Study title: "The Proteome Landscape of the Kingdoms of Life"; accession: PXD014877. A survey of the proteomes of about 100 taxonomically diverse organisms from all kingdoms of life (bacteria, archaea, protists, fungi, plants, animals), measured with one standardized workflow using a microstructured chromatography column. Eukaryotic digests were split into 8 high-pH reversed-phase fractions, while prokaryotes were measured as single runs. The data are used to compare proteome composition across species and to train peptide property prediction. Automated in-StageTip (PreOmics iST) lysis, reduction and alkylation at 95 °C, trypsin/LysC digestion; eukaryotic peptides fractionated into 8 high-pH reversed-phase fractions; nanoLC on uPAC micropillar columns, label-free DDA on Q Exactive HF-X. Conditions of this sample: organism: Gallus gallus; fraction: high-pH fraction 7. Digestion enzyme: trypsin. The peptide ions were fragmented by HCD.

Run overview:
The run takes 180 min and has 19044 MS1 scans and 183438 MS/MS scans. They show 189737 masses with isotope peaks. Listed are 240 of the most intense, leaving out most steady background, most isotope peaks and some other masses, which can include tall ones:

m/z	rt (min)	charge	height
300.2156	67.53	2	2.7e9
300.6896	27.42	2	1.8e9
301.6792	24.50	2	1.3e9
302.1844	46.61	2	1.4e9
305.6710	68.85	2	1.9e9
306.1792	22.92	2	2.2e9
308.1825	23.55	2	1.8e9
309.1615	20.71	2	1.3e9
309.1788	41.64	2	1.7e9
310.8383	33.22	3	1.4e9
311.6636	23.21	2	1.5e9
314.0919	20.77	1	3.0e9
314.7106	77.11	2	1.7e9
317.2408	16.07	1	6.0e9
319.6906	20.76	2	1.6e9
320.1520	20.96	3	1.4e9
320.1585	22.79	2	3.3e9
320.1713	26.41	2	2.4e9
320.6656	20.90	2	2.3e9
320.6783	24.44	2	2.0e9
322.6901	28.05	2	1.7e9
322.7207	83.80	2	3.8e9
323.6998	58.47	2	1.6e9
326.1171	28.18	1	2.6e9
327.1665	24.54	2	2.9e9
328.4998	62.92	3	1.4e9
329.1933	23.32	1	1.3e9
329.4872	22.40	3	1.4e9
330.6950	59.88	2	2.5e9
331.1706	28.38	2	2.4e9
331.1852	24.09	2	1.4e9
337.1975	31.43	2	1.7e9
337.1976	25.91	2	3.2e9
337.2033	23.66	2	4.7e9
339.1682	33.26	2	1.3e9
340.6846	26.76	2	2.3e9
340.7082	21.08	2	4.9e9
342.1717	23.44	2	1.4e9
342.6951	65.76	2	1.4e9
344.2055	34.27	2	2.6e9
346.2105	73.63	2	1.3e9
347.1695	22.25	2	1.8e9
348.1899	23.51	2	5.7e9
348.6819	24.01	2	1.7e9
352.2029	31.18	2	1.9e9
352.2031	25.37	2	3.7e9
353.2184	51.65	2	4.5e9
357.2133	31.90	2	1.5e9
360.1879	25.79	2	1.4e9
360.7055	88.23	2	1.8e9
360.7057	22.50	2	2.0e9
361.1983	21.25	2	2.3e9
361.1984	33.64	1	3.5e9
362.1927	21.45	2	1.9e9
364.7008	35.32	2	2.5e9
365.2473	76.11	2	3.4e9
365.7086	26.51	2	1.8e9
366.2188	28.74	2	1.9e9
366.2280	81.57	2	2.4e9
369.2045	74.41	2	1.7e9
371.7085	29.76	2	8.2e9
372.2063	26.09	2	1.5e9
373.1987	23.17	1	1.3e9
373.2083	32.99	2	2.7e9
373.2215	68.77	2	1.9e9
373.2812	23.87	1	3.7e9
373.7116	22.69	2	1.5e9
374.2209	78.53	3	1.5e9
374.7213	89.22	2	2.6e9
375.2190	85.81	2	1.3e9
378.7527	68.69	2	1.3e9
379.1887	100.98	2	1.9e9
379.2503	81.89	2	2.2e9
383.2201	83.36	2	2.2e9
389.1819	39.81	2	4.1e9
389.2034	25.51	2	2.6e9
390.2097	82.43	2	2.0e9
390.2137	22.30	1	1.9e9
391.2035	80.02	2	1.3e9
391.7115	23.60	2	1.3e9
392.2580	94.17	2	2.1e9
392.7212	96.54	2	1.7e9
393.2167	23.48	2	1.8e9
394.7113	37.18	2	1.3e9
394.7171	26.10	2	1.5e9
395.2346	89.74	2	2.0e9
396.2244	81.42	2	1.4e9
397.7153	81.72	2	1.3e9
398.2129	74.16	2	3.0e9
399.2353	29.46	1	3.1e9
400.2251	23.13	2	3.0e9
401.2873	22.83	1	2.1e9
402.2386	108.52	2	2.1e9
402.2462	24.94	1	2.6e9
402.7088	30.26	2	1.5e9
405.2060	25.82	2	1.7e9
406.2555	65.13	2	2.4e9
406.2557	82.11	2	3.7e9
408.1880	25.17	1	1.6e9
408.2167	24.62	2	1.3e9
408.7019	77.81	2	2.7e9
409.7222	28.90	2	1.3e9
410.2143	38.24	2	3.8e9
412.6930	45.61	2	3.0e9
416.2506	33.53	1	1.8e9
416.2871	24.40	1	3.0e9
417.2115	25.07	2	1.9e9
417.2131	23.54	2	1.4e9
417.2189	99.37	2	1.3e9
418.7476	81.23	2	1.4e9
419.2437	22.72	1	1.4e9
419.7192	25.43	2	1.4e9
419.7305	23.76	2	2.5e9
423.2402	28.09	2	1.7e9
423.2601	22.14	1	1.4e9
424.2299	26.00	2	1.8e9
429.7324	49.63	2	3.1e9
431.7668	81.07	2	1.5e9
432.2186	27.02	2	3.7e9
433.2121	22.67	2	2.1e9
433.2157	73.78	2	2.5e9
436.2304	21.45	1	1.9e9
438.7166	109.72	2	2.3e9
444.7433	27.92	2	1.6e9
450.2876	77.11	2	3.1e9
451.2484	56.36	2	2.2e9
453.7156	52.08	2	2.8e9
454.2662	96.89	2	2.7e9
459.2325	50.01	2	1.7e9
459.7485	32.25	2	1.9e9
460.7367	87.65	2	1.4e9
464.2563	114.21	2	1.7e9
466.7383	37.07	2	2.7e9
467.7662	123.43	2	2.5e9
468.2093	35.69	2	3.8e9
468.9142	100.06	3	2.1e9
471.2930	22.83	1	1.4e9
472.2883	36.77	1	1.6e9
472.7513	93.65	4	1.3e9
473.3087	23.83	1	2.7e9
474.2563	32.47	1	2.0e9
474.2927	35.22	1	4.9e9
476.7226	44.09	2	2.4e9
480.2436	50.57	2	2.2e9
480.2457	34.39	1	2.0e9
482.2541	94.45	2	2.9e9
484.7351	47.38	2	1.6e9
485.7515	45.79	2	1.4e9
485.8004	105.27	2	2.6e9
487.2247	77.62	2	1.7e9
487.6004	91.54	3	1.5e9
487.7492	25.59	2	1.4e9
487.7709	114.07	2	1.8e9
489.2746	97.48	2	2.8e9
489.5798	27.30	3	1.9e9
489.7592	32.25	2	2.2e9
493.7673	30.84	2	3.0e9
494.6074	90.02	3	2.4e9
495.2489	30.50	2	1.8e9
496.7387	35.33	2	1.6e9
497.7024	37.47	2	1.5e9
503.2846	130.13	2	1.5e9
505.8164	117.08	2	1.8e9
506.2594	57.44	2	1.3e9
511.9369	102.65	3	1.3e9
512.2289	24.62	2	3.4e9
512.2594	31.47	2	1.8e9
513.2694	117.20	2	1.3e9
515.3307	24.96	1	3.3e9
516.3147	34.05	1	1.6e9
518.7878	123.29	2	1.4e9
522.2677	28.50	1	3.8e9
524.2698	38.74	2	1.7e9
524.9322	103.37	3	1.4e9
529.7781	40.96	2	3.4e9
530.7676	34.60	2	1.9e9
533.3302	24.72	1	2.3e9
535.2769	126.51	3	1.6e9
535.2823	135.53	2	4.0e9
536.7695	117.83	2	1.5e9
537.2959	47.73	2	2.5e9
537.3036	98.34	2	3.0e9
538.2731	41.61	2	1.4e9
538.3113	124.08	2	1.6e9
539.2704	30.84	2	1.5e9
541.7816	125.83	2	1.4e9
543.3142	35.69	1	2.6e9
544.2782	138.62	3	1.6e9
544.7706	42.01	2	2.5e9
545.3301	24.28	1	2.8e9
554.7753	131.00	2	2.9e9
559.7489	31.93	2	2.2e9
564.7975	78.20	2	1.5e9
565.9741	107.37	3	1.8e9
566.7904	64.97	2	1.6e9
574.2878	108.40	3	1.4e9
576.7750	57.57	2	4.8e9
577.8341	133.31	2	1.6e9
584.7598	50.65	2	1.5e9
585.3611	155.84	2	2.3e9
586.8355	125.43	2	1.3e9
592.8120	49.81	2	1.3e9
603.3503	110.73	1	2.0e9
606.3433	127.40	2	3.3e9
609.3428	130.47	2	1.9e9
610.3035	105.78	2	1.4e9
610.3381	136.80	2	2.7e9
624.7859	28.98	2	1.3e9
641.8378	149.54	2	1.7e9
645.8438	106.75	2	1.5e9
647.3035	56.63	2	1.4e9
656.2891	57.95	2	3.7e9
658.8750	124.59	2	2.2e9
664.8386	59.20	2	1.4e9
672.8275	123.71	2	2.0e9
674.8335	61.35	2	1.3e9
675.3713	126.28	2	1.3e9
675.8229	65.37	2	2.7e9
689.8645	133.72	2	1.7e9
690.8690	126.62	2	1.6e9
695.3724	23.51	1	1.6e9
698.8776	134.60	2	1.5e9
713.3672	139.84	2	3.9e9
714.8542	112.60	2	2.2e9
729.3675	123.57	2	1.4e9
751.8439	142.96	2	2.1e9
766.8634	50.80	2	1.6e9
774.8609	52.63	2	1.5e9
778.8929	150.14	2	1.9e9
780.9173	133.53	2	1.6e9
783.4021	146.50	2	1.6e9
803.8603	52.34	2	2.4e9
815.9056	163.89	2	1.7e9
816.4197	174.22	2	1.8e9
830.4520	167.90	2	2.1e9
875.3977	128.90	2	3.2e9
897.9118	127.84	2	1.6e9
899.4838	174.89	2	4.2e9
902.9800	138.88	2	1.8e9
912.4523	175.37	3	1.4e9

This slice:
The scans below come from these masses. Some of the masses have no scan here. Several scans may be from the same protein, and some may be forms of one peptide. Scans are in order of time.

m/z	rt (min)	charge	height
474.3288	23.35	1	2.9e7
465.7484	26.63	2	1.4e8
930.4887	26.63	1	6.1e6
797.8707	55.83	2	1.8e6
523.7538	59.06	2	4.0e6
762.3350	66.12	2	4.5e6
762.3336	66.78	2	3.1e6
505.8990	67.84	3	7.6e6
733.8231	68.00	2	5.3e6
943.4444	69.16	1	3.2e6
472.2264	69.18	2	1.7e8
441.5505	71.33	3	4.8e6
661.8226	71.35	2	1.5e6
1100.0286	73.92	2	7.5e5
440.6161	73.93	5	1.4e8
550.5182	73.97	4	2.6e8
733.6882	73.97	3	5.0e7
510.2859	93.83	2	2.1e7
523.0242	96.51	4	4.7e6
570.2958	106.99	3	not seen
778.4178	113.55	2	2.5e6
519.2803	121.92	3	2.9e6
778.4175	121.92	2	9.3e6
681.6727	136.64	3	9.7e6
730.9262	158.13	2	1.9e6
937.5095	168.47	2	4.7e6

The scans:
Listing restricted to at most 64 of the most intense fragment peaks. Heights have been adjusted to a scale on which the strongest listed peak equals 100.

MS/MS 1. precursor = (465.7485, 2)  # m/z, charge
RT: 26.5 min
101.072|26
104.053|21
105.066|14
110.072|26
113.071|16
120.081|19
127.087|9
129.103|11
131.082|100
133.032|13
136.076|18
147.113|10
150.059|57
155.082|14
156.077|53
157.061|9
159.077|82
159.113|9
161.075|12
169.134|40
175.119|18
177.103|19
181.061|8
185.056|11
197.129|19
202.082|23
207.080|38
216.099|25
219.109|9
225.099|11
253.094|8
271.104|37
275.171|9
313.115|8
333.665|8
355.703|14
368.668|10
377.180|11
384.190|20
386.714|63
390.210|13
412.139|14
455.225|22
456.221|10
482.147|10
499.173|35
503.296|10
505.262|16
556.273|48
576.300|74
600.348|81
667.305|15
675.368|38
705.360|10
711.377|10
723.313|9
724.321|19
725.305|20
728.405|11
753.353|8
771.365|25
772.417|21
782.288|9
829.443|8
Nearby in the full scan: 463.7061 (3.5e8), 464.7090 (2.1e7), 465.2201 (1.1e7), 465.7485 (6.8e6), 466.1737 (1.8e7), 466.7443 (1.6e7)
Top hit: TGPVATEGAK, secure
From: Adenylyl cyclase-associated protein (CAP1, A0A1D5Q032)
What each peak is:
y1-18 129.10
a2 131.08
y1 147.11
b2 159.08
y3 275.17
y8^2+ 386.71
y5 505.26
y6 576.30
y7 675.37
y8 772.42
y9 829.44

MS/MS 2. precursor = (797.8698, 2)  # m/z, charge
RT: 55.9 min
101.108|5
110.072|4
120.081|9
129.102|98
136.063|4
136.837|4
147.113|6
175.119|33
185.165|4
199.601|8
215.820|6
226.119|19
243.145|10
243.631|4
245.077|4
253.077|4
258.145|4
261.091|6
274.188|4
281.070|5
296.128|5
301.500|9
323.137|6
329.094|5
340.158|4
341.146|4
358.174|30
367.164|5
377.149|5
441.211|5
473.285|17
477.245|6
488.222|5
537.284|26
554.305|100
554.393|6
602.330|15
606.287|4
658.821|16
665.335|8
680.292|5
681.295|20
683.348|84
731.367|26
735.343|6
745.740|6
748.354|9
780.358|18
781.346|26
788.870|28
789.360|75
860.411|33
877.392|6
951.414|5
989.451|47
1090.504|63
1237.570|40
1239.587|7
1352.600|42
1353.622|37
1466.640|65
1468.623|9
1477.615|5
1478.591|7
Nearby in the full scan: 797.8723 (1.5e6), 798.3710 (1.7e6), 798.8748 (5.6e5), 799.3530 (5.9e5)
Top hit: KNDFTEEEEAQVR, secure
From: S-phase kinase-associated protein 1 (SKP1, Q5ZKF5)
What each peak is:
a1 101.11
F immonium 120.08
y1 175.12
b2-17 226.12
b2 243.15
y2 274.19
b3-18 340.16
b3-17 341.15
b3 358.17
y4 473.29
y5 602.33
b5 606.29
y6 731.37
p-18^2+ 788.87
p-17^2+ 789.36
y7 860.41
y8 989.45
y9 1090.50
y10 1237.57
y11 1352.60
y12 1466.64

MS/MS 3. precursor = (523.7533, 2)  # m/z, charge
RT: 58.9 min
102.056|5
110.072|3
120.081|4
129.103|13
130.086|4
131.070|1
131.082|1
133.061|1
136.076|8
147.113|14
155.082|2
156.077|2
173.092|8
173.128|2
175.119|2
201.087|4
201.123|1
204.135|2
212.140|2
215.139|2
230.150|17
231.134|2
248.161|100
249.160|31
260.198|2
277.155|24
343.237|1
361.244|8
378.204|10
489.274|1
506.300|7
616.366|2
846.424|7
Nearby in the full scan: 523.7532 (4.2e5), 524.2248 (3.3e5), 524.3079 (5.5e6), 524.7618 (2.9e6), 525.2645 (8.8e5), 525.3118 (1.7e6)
Top hit: unassigned

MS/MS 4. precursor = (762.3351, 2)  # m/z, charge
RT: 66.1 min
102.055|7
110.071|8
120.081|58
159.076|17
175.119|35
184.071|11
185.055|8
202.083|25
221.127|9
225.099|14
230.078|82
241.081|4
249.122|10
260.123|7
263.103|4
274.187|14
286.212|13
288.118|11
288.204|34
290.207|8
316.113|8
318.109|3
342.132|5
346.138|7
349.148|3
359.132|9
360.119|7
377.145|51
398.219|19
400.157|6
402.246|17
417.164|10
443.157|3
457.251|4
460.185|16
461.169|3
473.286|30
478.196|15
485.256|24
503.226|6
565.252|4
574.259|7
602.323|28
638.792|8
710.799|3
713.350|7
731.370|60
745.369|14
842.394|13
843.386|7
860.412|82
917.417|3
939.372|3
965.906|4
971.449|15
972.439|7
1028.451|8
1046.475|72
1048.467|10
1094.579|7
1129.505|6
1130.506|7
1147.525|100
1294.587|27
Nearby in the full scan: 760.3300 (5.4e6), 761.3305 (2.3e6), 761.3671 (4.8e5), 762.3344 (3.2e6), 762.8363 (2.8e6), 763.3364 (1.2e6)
Relative to scan 2, this peptide measures about 71.07 Da lighter. Shared peaks include that scan's y1, y2, y4, y5, y6 and y7.
Top hit: NDFTE(cam)EEEAQVR, favoured
From: S-phase kinase-associated protein 1 (SKP1, Q5ZKF5), if the peptide is right
What each peak is:
E immonium 102.06
F immonium 120.08
y1 175.12
a2 202.08
int(FT-28) 221.13
b2 230.08
int(FT) 249.12
int(TE(cam)-28) 260.12
int(DF) 263.10
y2 274.19
int(TE(cam)) 288.12
int(E(cam)E) 316.11
a3 349.15
b3-18 359.13
b3-17 360.12
b3 377.15
y3 402.25
int(TE(cam)E) 417.16
b4-18 460.19
b4-17 461.17
y4 473.29
b4 478.20
y5 602.32
y10-18^2+ 638.79
y6 731.37
y7-18 842.39
y7-17 843.39
y7 860.41
y8 1046.48
y9-18 1129.51
y9-17 1130.51
y9 1147.53
y10 1294.59

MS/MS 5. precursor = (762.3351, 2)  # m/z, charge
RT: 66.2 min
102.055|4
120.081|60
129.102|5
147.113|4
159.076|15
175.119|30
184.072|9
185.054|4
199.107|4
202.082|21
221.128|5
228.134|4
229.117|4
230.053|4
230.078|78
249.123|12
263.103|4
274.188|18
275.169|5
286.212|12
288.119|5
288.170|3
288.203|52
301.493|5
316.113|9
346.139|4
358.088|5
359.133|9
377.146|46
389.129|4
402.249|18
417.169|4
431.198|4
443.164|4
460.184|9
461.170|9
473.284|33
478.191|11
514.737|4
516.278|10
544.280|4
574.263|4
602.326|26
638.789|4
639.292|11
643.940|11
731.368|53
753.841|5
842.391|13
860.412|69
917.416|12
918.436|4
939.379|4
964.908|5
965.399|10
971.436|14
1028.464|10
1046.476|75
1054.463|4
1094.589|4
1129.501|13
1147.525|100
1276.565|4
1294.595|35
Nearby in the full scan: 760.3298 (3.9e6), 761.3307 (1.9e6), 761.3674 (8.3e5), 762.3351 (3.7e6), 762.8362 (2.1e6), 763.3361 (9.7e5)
Against scan 2, the neutral mass is about 71.07 Da lighter. Recurring here: scan 2's y1, y2, y4, y5, y6 and y7.
Top hit: NDFTE(cam)EEEAQVR, favoured
From: S-phase kinase-associated protein 1 (SKP1, Q5ZKF5), if the peptide is right
What each peak is:
E immonium 102.06
F immonium 120.08
y1 175.12
a2 202.08
int(FT-28) 221.13
int(QV) 228.13
b2 230.08
int(FT) 249.12
int(DF) 263.10
y2 274.19
int(TE(cam)) 288.12
int(E(cam)E) 316.11
b3-18 359.13
b3 377.15
y3 402.25
b4-18 460.18
b4-17 461.17
y4 473.28
b4 478.19
y8-18^2+ 514.74
y9^2+ 574.26
y5 602.33
y10-18^2+ 638.79
y10-17^2+ 639.29
y6 731.37
y7 860.41
y8-18 1028.46
y8 1046.48
y9 1147.53
y10 1294.60

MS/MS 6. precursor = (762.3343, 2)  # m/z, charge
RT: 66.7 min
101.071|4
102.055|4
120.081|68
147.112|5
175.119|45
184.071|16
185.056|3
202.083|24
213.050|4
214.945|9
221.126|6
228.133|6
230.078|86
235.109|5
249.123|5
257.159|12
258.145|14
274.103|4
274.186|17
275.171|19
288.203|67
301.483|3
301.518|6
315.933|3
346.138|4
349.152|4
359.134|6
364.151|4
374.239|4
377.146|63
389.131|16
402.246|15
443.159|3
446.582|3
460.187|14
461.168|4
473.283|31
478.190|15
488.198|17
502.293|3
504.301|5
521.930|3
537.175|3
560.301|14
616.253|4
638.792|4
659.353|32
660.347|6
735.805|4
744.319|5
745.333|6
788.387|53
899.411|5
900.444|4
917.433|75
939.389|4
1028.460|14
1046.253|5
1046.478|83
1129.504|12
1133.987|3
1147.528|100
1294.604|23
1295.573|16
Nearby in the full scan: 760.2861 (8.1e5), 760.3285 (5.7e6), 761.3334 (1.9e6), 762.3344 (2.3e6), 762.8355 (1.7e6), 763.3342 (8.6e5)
Compared with scan 2, the neutral mass is about 71.07 Da lighter. Shared peaks include that scan's y1, y2 and y4.
Top hit: NDFTEEEE(cam)AQVR, favoured
From: S-phase kinase-associated protein 1 (SKP1, Q5ZKF5), if the peptide is right
What each peak is:
Q immonium 101.07
E immonium 102.06
F immonium 120.08
y1 175.12
a2 202.08
b2-17 213.05
int(QV) 228.13
b2 230.08
int(FT) 249.12
y2-17 257.16
y2 274.19
int(DFT-18) 346.14
a3 349.15
b3-18 359.13
int(DFT) 364.15
b3 377.15
y3 402.25
b4-18 460.19
b4-17 461.17
y4 473.28
b4 478.19
y10-18^2+ 638.79
y5 659.35
y6 788.39
y7-18 899.41
y7 917.43
y8-18 1028.46
y8 1046.48
y9-18 1129.50
y9 1147.53
y10 1294.60

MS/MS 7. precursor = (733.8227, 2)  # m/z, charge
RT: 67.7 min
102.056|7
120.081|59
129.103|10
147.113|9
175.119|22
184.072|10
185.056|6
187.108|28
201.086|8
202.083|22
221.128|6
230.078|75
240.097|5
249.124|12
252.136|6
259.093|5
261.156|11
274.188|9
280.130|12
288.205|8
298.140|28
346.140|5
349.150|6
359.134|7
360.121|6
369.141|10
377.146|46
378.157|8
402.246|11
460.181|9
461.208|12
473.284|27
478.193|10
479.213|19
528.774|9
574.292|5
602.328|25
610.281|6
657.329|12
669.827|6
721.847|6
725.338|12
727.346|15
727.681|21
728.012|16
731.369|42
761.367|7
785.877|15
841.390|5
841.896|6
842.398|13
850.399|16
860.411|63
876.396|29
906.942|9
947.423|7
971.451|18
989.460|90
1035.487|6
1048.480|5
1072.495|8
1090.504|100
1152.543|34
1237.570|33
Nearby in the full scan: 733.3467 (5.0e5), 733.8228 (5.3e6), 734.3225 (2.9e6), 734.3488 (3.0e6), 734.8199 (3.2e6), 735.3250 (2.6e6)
Relative to scan 2, this peptide measures about 128.09 Da lighter. The peaks in common include scan 2's y2, y4, y5, y6, y7, y8, y9 and y10. Moved by the same mass: scan 2's b3 to 230.08 (b2 here), b5 to 478.19 (b4 here).
Top hit: NDFTEEEEAQVR, secure
From: S-phase kinase-associated protein 1 (SKP1, Q5ZKF5)
What each peak is:
E immonium 102.06
F immonium 120.08
y1 175.12
int(EA) 201.09
a2 202.08
int(FT-28) 221.13
b2 230.08
int(FT) 249.12
int(EE) 259.09
y2 274.19
a3 349.15
b3-18 359.13
b3-17 360.12
b3 377.15
y3 402.25
b4-18 460.18
y4 473.28
b4 478.19
y5 602.33
y10-18^2+ 610.28
y6 731.37
y7-18 842.40
y7 860.41
y8-18 971.45
y8 989.46
y9-18 1072.50
y9 1090.50
y10 1237.57

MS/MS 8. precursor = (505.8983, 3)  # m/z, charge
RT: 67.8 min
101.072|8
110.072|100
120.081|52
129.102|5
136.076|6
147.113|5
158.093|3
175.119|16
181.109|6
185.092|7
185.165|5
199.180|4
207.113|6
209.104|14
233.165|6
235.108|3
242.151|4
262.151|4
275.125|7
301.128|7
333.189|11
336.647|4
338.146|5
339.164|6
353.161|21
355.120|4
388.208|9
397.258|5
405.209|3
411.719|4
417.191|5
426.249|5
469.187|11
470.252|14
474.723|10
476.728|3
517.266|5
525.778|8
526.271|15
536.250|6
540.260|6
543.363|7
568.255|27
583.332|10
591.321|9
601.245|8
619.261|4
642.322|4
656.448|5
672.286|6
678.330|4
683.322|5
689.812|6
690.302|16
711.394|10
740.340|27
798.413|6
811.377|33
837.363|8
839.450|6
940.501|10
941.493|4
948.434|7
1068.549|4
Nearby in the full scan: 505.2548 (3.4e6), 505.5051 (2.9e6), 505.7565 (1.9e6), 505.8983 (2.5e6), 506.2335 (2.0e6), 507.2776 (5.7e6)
Top hit: HAEMVHAGFMTER, secure
From: Adenylyl cyclase-associated protein (CAP1, A0A1D5Q032)
What each peak is:
H immonium 110.07
F immonium 120.08
y1-17 158.09
y1 175.12
a2 181.11
b2 209.10
b3 338.15
b6^2+ 353.16
y3 405.21
b8^2+ 417.19
b4 469.19
y8^2+ 474.72
y4 536.25
a5 540.26
b5 568.26
y5 683.32
y12^2+ 689.81
y6 740.34
y7 811.38
y8 948.43

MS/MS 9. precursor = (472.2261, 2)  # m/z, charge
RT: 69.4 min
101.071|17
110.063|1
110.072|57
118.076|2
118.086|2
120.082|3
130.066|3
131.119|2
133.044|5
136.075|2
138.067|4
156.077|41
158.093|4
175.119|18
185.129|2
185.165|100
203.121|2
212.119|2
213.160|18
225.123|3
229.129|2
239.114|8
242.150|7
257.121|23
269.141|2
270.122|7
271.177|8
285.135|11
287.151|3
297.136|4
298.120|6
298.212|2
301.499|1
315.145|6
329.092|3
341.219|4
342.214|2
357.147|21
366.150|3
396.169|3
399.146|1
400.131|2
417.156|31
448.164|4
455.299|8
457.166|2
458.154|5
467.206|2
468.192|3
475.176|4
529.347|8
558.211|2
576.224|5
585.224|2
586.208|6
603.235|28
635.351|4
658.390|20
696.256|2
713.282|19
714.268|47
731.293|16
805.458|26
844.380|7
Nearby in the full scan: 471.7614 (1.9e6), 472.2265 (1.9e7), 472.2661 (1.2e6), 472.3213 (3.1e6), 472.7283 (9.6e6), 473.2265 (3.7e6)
Top hit: VIQWC(cam)TH, secure
From: S-phase kinase-associated protein 1 (SKP1, Q5ZKF5)
What each peak is:
Q immonium 101.07
H immonium 110.07
C(cam) immonium 133.04
y1-18 138.07
y1 156.08
a2 185.17
b2 213.16
y2-18 239.11
int(IQ) 242.15
int(QW-28) 287.15
int(QW) 315.15
b3 341.22
y5-18^2+ 357.15
y5^2+ 366.15
y3-18 399.15
y3 417.16
int(WC(cam)T) 448.16
int(QWC(cam)) 475.18
int(QWC(cam)T) 576.22
y4-18 585.22
y4 603.24
y5-18 713.28
y5-17 714.27
y5 731.29
y6 844.38

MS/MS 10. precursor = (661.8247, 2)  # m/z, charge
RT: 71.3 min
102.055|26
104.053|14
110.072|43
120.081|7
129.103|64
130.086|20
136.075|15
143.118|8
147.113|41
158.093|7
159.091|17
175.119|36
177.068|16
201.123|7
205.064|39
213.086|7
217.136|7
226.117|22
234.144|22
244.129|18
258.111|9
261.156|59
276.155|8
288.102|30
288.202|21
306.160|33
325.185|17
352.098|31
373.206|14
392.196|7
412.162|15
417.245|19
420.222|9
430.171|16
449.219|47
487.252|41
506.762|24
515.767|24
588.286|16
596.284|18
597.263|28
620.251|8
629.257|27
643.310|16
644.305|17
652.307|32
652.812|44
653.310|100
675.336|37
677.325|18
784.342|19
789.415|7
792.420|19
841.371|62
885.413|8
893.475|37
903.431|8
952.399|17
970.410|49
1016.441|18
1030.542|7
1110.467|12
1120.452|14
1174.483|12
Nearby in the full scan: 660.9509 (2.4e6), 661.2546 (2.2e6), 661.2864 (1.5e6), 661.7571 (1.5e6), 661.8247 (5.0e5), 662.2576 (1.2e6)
Top hit: EYHTTGLTWSK, secure
From: Adenylyl cyclase-associated protein (CAP1, A0A1D5Q032)
What each peak is:
a1 102.06
H immonium 110.07
y1-18 129.10
y1-17 130.09
Y immonium 136.08
y1 147.11
W immonium 159.09
y2 234.14
int(TTGL) 373.21
b3-18 412.16
y3 420.22
b3 430.17
y9-18^2+ 506.76
y9^2+ 515.77
y10-18^2+ 588.29
p-18^2+ 652.81
p-17^2+ 653.31
y7 792.42
b8-18 885.41
y8 893.48
b8 903.43
y9 1030.54
Looks chimeric with: M(ox)GM(ox)EGMGFGMNK [z=2] - b2 205.06, y2 261.16, b3 352.10, y3 392.20, y4 449.22, y5 596.28, y7 784.34, y8 841.37, y9 970.41

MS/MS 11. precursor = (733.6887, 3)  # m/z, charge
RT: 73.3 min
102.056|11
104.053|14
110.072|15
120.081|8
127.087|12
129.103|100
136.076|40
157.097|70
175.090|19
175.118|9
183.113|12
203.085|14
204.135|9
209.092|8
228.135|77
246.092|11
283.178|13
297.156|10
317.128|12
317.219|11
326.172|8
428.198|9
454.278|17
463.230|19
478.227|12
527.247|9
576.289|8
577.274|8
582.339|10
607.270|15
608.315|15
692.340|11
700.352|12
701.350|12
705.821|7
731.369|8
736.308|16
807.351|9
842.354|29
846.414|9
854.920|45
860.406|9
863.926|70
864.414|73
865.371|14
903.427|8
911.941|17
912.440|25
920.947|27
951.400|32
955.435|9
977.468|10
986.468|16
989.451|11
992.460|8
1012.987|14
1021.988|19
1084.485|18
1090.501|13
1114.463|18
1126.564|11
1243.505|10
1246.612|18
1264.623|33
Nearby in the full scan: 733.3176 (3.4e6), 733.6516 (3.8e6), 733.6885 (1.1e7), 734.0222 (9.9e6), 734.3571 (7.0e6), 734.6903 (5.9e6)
Top hit: GVAM(ox)NPVEHPFGGGNHQHIGK, probable
From: Large ribosomal subunit protein uL2 (RPL8, F1NIX0)
What each peak is:
E immonium 102.06
M immonium 104.05
H immonium 110.07
F immonium 120.08
a2 129.10
b2 157.10
y2 204.14
b3 228.14
y3 317.22
int(PVE) 326.17
y4 454.28
int(PVEH) 463.23
y11^2+ 576.29
y5 582.34
y18-18^2+ 977.47
y18^2+ 986.47
y19-18^2+ 1012.99
y19^2+ 1021.99

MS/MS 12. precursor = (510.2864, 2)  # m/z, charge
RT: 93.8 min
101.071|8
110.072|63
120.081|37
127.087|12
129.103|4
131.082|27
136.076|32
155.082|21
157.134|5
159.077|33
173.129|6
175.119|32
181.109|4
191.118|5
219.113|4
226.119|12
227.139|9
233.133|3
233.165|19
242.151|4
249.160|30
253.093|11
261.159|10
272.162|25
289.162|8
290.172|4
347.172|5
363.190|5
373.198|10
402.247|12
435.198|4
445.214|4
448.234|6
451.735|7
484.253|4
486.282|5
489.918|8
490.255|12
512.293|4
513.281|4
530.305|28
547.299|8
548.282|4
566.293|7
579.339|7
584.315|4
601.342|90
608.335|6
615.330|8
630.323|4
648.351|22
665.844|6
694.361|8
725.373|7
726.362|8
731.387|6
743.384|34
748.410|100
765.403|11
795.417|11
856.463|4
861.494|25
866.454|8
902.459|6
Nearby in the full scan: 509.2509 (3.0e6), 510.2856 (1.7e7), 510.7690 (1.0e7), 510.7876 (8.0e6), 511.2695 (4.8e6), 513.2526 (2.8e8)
Top hit: SALFAQINR, secure
From: Adenylyl cyclase-associated protein (CAP1, A0A1D5Q032)
What each peak is:
Q immonium 101.07
F immonium 120.08
a2 131.08
b2 159.08
y1 175.12
int(FA-28) 191.12
int(FA) 219.11
int(LF-28) 233.17
int(QI) 242.15
int(LF) 261.16
b3 272.16
y2 289.16
int(FAQ) 347.17
y3 402.25
y4-18 512.29
y4-17 513.28
y4 530.31
y5-17 584.32
y5 601.34
y6-17 731.39
y6 748.41
y7 861.49

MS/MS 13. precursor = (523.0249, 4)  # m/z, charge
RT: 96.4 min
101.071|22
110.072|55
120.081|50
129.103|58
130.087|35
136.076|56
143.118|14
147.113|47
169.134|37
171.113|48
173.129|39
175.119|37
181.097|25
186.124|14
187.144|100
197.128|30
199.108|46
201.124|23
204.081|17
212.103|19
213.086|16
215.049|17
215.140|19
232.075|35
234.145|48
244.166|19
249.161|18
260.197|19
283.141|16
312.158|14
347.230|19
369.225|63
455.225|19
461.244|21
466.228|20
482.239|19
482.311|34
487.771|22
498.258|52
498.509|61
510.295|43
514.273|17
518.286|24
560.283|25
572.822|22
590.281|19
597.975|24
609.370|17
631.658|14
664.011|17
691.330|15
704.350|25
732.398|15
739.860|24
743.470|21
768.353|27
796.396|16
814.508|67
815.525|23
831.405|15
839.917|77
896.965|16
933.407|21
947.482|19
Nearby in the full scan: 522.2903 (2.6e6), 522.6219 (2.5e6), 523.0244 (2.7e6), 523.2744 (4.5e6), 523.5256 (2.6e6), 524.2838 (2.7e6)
Top hit: VPTISINK(cam)TDGC(cam)HVYLSK, favoured
From: Adenylyl cyclase-associated protein (CAP1, A0A1D5Q032), if the peptide is right
What each peak is:
H immonium 110.07
y1-18 129.10
y1-17 130.09
Y immonium 136.08
y1 147.11
a2 169.13
b2 197.13
y2 234.15
y3 347.23
y8^2+ 482.24
y17^4+ 498.26
y17^4+ 13C 498.51
y4 510.30
y14^3+ 560.28
y10^2+ 590.28
y15^3+ 597.98
y5 609.37
y16^3+ 631.66
y17^3+ 664.01
y12^2+ 739.86
y13^2+ 796.40
y14-17^2+ 831.41
y14^2+ 839.92

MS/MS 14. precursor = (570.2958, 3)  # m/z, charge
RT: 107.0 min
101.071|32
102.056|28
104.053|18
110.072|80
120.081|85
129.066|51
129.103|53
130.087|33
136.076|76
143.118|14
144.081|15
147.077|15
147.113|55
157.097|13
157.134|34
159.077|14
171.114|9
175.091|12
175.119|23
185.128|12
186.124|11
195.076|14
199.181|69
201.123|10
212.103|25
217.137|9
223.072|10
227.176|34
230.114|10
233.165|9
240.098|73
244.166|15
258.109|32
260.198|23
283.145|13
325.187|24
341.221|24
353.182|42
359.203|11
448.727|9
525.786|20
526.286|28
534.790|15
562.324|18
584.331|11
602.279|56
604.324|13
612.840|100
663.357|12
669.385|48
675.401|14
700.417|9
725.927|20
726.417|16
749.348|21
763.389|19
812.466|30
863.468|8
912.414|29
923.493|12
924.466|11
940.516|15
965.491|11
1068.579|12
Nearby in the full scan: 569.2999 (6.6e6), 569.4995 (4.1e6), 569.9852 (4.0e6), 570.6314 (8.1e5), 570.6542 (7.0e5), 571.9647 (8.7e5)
Top hit: QQQQQQQNPNNIIK, probable
From: Putative uncharacterized protein DDB_G0285031 (DDB_G0285031, Q54NQ8, Dictyostelium discoideum)
What each peak is:
a1 101.07
y1-18 129.10
y1-17 130.09
y1 147.11
b2-17 240.10
y4^2+ 244.17
y2 260.20
int(NII) 341.22
y9-17^2+ 526.29
y9^2+ 534.79
y5-17 584.33
y7 812.47
y8-17 923.49
y8 940.52
y9 1068.58

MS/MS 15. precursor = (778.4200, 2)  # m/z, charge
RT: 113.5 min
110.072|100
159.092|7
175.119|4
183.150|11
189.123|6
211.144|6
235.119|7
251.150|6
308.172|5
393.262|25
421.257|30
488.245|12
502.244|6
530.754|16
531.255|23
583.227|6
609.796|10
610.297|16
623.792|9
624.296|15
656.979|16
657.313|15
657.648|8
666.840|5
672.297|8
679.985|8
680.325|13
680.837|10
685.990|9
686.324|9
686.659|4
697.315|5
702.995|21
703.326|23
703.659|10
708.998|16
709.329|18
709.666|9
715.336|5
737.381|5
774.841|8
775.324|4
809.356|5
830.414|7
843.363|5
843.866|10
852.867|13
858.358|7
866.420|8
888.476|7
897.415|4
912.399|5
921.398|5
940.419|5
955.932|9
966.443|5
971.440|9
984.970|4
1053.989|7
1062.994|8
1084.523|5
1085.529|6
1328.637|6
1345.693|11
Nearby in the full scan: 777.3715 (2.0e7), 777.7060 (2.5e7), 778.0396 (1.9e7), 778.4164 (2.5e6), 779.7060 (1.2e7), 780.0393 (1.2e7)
Top hit: PISEQIQMVQNLR, outside chance
From: Adenylyl cyclase-associated protein (CAP1, A0A1D5Q032), if the peptide is right
What each peak is:
y1 175.12
a2 183.15
b2 211.14
y7 888.48
y11-17 1328.64
y11 1345.69

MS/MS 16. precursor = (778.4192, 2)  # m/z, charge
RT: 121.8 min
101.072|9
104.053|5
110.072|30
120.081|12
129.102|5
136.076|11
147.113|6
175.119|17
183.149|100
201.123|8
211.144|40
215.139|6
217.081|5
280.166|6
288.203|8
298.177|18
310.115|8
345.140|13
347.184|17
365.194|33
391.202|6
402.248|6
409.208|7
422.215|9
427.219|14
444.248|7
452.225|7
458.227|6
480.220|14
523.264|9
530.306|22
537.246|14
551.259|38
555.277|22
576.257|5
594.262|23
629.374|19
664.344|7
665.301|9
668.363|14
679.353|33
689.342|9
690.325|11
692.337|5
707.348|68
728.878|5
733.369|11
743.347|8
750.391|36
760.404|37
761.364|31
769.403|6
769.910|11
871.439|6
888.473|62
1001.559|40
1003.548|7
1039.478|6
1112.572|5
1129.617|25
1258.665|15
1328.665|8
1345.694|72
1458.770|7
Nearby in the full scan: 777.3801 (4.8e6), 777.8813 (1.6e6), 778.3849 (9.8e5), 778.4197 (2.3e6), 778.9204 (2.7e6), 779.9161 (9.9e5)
Top hit: PISEQIQMVQNLR, secure
From: Adenylyl cyclase-associated protein (CAP1, A0A1D5Q032)
What each peak is:
Q immonium 101.07
M immonium 104.05
y1 175.12
a2 183.15
int(IS) 201.12
b2 211.14
int(SE) 217.08
b3-18 280.17
y2 288.20
b3 298.18
int(SEQ) 345.14
y3 402.25
b4-18 409.21
b4 427.22
int(ISEQ) 458.23
y4 530.31
b5 555.28
y5 629.37
y11-18^2+ 664.34
b6 668.36
p-17^2+ 769.91
y7-17 871.44
y7 888.47
y8 1001.56
y9 1129.62
y10 1258.67
y11-17 1328.67
y11 1345.69
y12 1458.77

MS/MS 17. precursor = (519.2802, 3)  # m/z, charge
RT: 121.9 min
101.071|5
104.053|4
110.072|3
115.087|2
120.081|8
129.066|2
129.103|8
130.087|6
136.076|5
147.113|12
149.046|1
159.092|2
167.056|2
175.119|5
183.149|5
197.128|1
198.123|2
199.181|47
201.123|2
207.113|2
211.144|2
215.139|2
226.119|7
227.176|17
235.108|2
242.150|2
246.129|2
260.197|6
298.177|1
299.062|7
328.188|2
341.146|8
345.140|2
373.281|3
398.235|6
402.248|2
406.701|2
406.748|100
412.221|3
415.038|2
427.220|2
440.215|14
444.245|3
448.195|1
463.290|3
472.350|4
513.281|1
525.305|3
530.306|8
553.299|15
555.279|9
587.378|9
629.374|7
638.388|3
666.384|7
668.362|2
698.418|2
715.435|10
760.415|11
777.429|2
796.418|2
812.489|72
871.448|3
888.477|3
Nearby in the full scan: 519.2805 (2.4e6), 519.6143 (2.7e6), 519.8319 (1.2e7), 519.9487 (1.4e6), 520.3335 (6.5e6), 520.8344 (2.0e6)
Same neutral mass as scan 16, at another charge and at about the same time. Shared peaks include scan 16's b4, b5, b6, y1, y3, y4, y5 and y7.
Top hit: PISEQIQMVQNLR, probable
From: Adenylyl cyclase-associated protein (CAP1, A0A1D5Q032)
What each peak is:
Q immonium 101.07
M immonium 104.05
y1 175.12
a2 183.15
b2 211.14
b3 298.18
y3 402.25
b4 427.22
p-18^3+ 513.28
y4 530.31
b5 555.28
y5 629.37
b6 668.36
y6 760.42
b7 796.42
y7-17 871.45
y7 888.48

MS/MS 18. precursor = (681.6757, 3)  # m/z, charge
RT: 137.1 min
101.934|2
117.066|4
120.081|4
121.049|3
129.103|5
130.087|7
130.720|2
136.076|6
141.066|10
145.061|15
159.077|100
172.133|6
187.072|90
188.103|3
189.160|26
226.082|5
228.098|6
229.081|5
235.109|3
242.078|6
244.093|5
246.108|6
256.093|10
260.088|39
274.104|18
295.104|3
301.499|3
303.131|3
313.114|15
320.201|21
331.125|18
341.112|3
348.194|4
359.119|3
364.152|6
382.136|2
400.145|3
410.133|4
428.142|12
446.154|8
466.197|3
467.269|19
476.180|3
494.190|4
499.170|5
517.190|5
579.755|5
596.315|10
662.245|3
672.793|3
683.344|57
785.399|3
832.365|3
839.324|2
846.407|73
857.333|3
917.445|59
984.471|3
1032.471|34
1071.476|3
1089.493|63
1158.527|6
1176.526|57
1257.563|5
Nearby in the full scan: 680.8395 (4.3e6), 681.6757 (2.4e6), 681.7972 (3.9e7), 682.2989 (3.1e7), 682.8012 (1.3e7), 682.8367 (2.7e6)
Top hit: unassigned

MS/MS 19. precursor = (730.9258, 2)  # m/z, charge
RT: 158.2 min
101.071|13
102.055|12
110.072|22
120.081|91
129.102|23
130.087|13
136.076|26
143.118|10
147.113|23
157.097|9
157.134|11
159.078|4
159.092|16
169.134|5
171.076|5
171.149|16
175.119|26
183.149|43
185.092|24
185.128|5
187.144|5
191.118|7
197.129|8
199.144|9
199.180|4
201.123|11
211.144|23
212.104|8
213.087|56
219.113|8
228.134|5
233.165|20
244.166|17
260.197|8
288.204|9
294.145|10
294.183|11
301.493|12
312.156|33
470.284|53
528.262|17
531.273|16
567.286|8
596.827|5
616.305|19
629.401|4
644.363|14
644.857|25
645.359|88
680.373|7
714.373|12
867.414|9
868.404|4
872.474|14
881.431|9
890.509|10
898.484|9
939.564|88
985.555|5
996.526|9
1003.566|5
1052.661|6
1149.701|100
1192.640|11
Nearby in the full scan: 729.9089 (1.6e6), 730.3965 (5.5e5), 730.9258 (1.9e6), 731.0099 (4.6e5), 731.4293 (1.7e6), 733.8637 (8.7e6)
Top hit: DPVPLPNVNAAILK, secure
From: S-phase kinase-associated protein 1 (SKP1, Q5ZKF5)
What each peak is:
y1-18 129.10
y1-17 130.09
y1 147.11
a2 185.09
b2 213.09
y2 260.20
b3-18 294.15
int(PVP) 294.18
b3 312.16
y9^2+ 470.28
int(PNVNAA) 567.29
y6 629.40
y9 939.56
y11 1149.70

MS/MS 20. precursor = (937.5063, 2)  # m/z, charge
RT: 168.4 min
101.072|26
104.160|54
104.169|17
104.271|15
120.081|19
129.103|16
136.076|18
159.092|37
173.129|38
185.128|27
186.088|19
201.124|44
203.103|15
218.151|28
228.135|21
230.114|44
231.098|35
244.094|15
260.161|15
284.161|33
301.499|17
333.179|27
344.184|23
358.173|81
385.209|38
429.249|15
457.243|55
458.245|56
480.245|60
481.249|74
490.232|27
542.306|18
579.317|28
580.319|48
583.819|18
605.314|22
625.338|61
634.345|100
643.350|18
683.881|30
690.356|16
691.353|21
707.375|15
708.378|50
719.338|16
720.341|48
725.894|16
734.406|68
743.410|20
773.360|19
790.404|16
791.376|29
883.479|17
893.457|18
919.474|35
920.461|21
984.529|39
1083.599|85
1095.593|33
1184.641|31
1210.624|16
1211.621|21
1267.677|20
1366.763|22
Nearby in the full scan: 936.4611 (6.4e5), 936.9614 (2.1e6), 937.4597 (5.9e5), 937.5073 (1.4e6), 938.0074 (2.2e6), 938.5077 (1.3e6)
Top hit: TVWNGQK(cam)LVTTVTEIAG, outside chance
From: Adenylyl cyclase-associated protein (CAP1, A0A1D5Q032), if the peptide is right
What each peak is:
Q immonium 101.07
W immonium 159.09
a2 173.13
b2 201.12
y3 260.16
int(TEI) 344.18
b9^2+ 542.31
b10-18^2+ 583.82
b11-18^2+ 634.35
b11^2+ 643.35
b12-18^2+ 683.88
b13-18^2+ 734.41
b13^2+ 743.41
b8 984.53
b9 1083.60
b10 1184.64
b11-18 1267.68
b12-18 1366.76

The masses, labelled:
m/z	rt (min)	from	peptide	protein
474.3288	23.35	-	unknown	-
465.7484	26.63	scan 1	TGPVATEGAK	CAP1
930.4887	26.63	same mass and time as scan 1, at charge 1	TGPVATEGAK	CAP1
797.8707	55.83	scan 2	KNDFTEEEEAQVR	SKP1
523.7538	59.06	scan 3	unknown	-
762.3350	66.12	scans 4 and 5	NDFTE(cam)EEEAQVR (uncertain)	SKP1, if the peptide is right
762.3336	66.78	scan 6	NDFTEEEE(cam)AQVR (uncertain)	SKP1, if the peptide is right
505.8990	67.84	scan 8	HAEMVHAGFMTER	CAP1
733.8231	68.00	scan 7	NDFTEEEEAQVR	SKP1
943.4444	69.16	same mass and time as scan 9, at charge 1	VIQWC(cam)TH	SKP1
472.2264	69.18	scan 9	VIQWC(cam)TH	SKP1
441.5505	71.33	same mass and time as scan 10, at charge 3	EYHTTGLTWSK	CAP1
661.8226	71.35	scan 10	EYHTTGLTWSK	CAP1
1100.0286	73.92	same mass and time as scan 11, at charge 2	GVAM(ox)NPVEHPFGGGNHQHIGK	RPL8
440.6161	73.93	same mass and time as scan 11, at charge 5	GVAM(ox)NPVEHPFGGGNHQHIGK	RPL8
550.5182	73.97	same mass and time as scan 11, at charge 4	GVAM(ox)NPVEHPFGGGNHQHIGK	RPL8
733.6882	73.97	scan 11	GVAM(ox)NPVEHPFGGGNHQHIGK	RPL8
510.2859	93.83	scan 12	SALFAQINR	CAP1
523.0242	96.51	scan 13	VPTISINK(cam)TDGC(cam)HVYLSK (uncertain)	CAP1, if the peptide is right
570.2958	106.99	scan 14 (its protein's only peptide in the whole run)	QQQQQQQNPNNIIK	DDB_G0285031 (rests on one peptide)
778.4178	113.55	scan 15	PISEQIQMVQNLR (only a guess)	CAP1, if the peptide is right
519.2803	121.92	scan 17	PISEQIQMVQNLR	CAP1
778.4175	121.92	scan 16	PISEQIQMVQNLR	CAP1
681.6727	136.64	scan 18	unknown	-
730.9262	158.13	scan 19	DPVPLPNVNAAILK	SKP1
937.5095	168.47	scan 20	TVWNGQK(cam)LVTTVTEIAG (only a guess)	CAP1, if the peptide is right

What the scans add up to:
- Scans 1, 8, 10, 12, 16 and 17: 5 peptides of Adenylyl cyclase-associated protein (CAP1, A0A1D5Q032). These scans cover residues 65-77, 100-112, 192-212 and 248-256 of its 469 residues. Scans 13, 15 and 20 may belong here too.
- Scans 2, 7, 9 and 19: 4 peptides of S-phase kinase-associated protein 1 (SKP1, Q5ZKF5). These scans cover residues 43-56, 58-64 and 142-154 of its 163 residues. Scans 4, 5 and 6 may belong here too.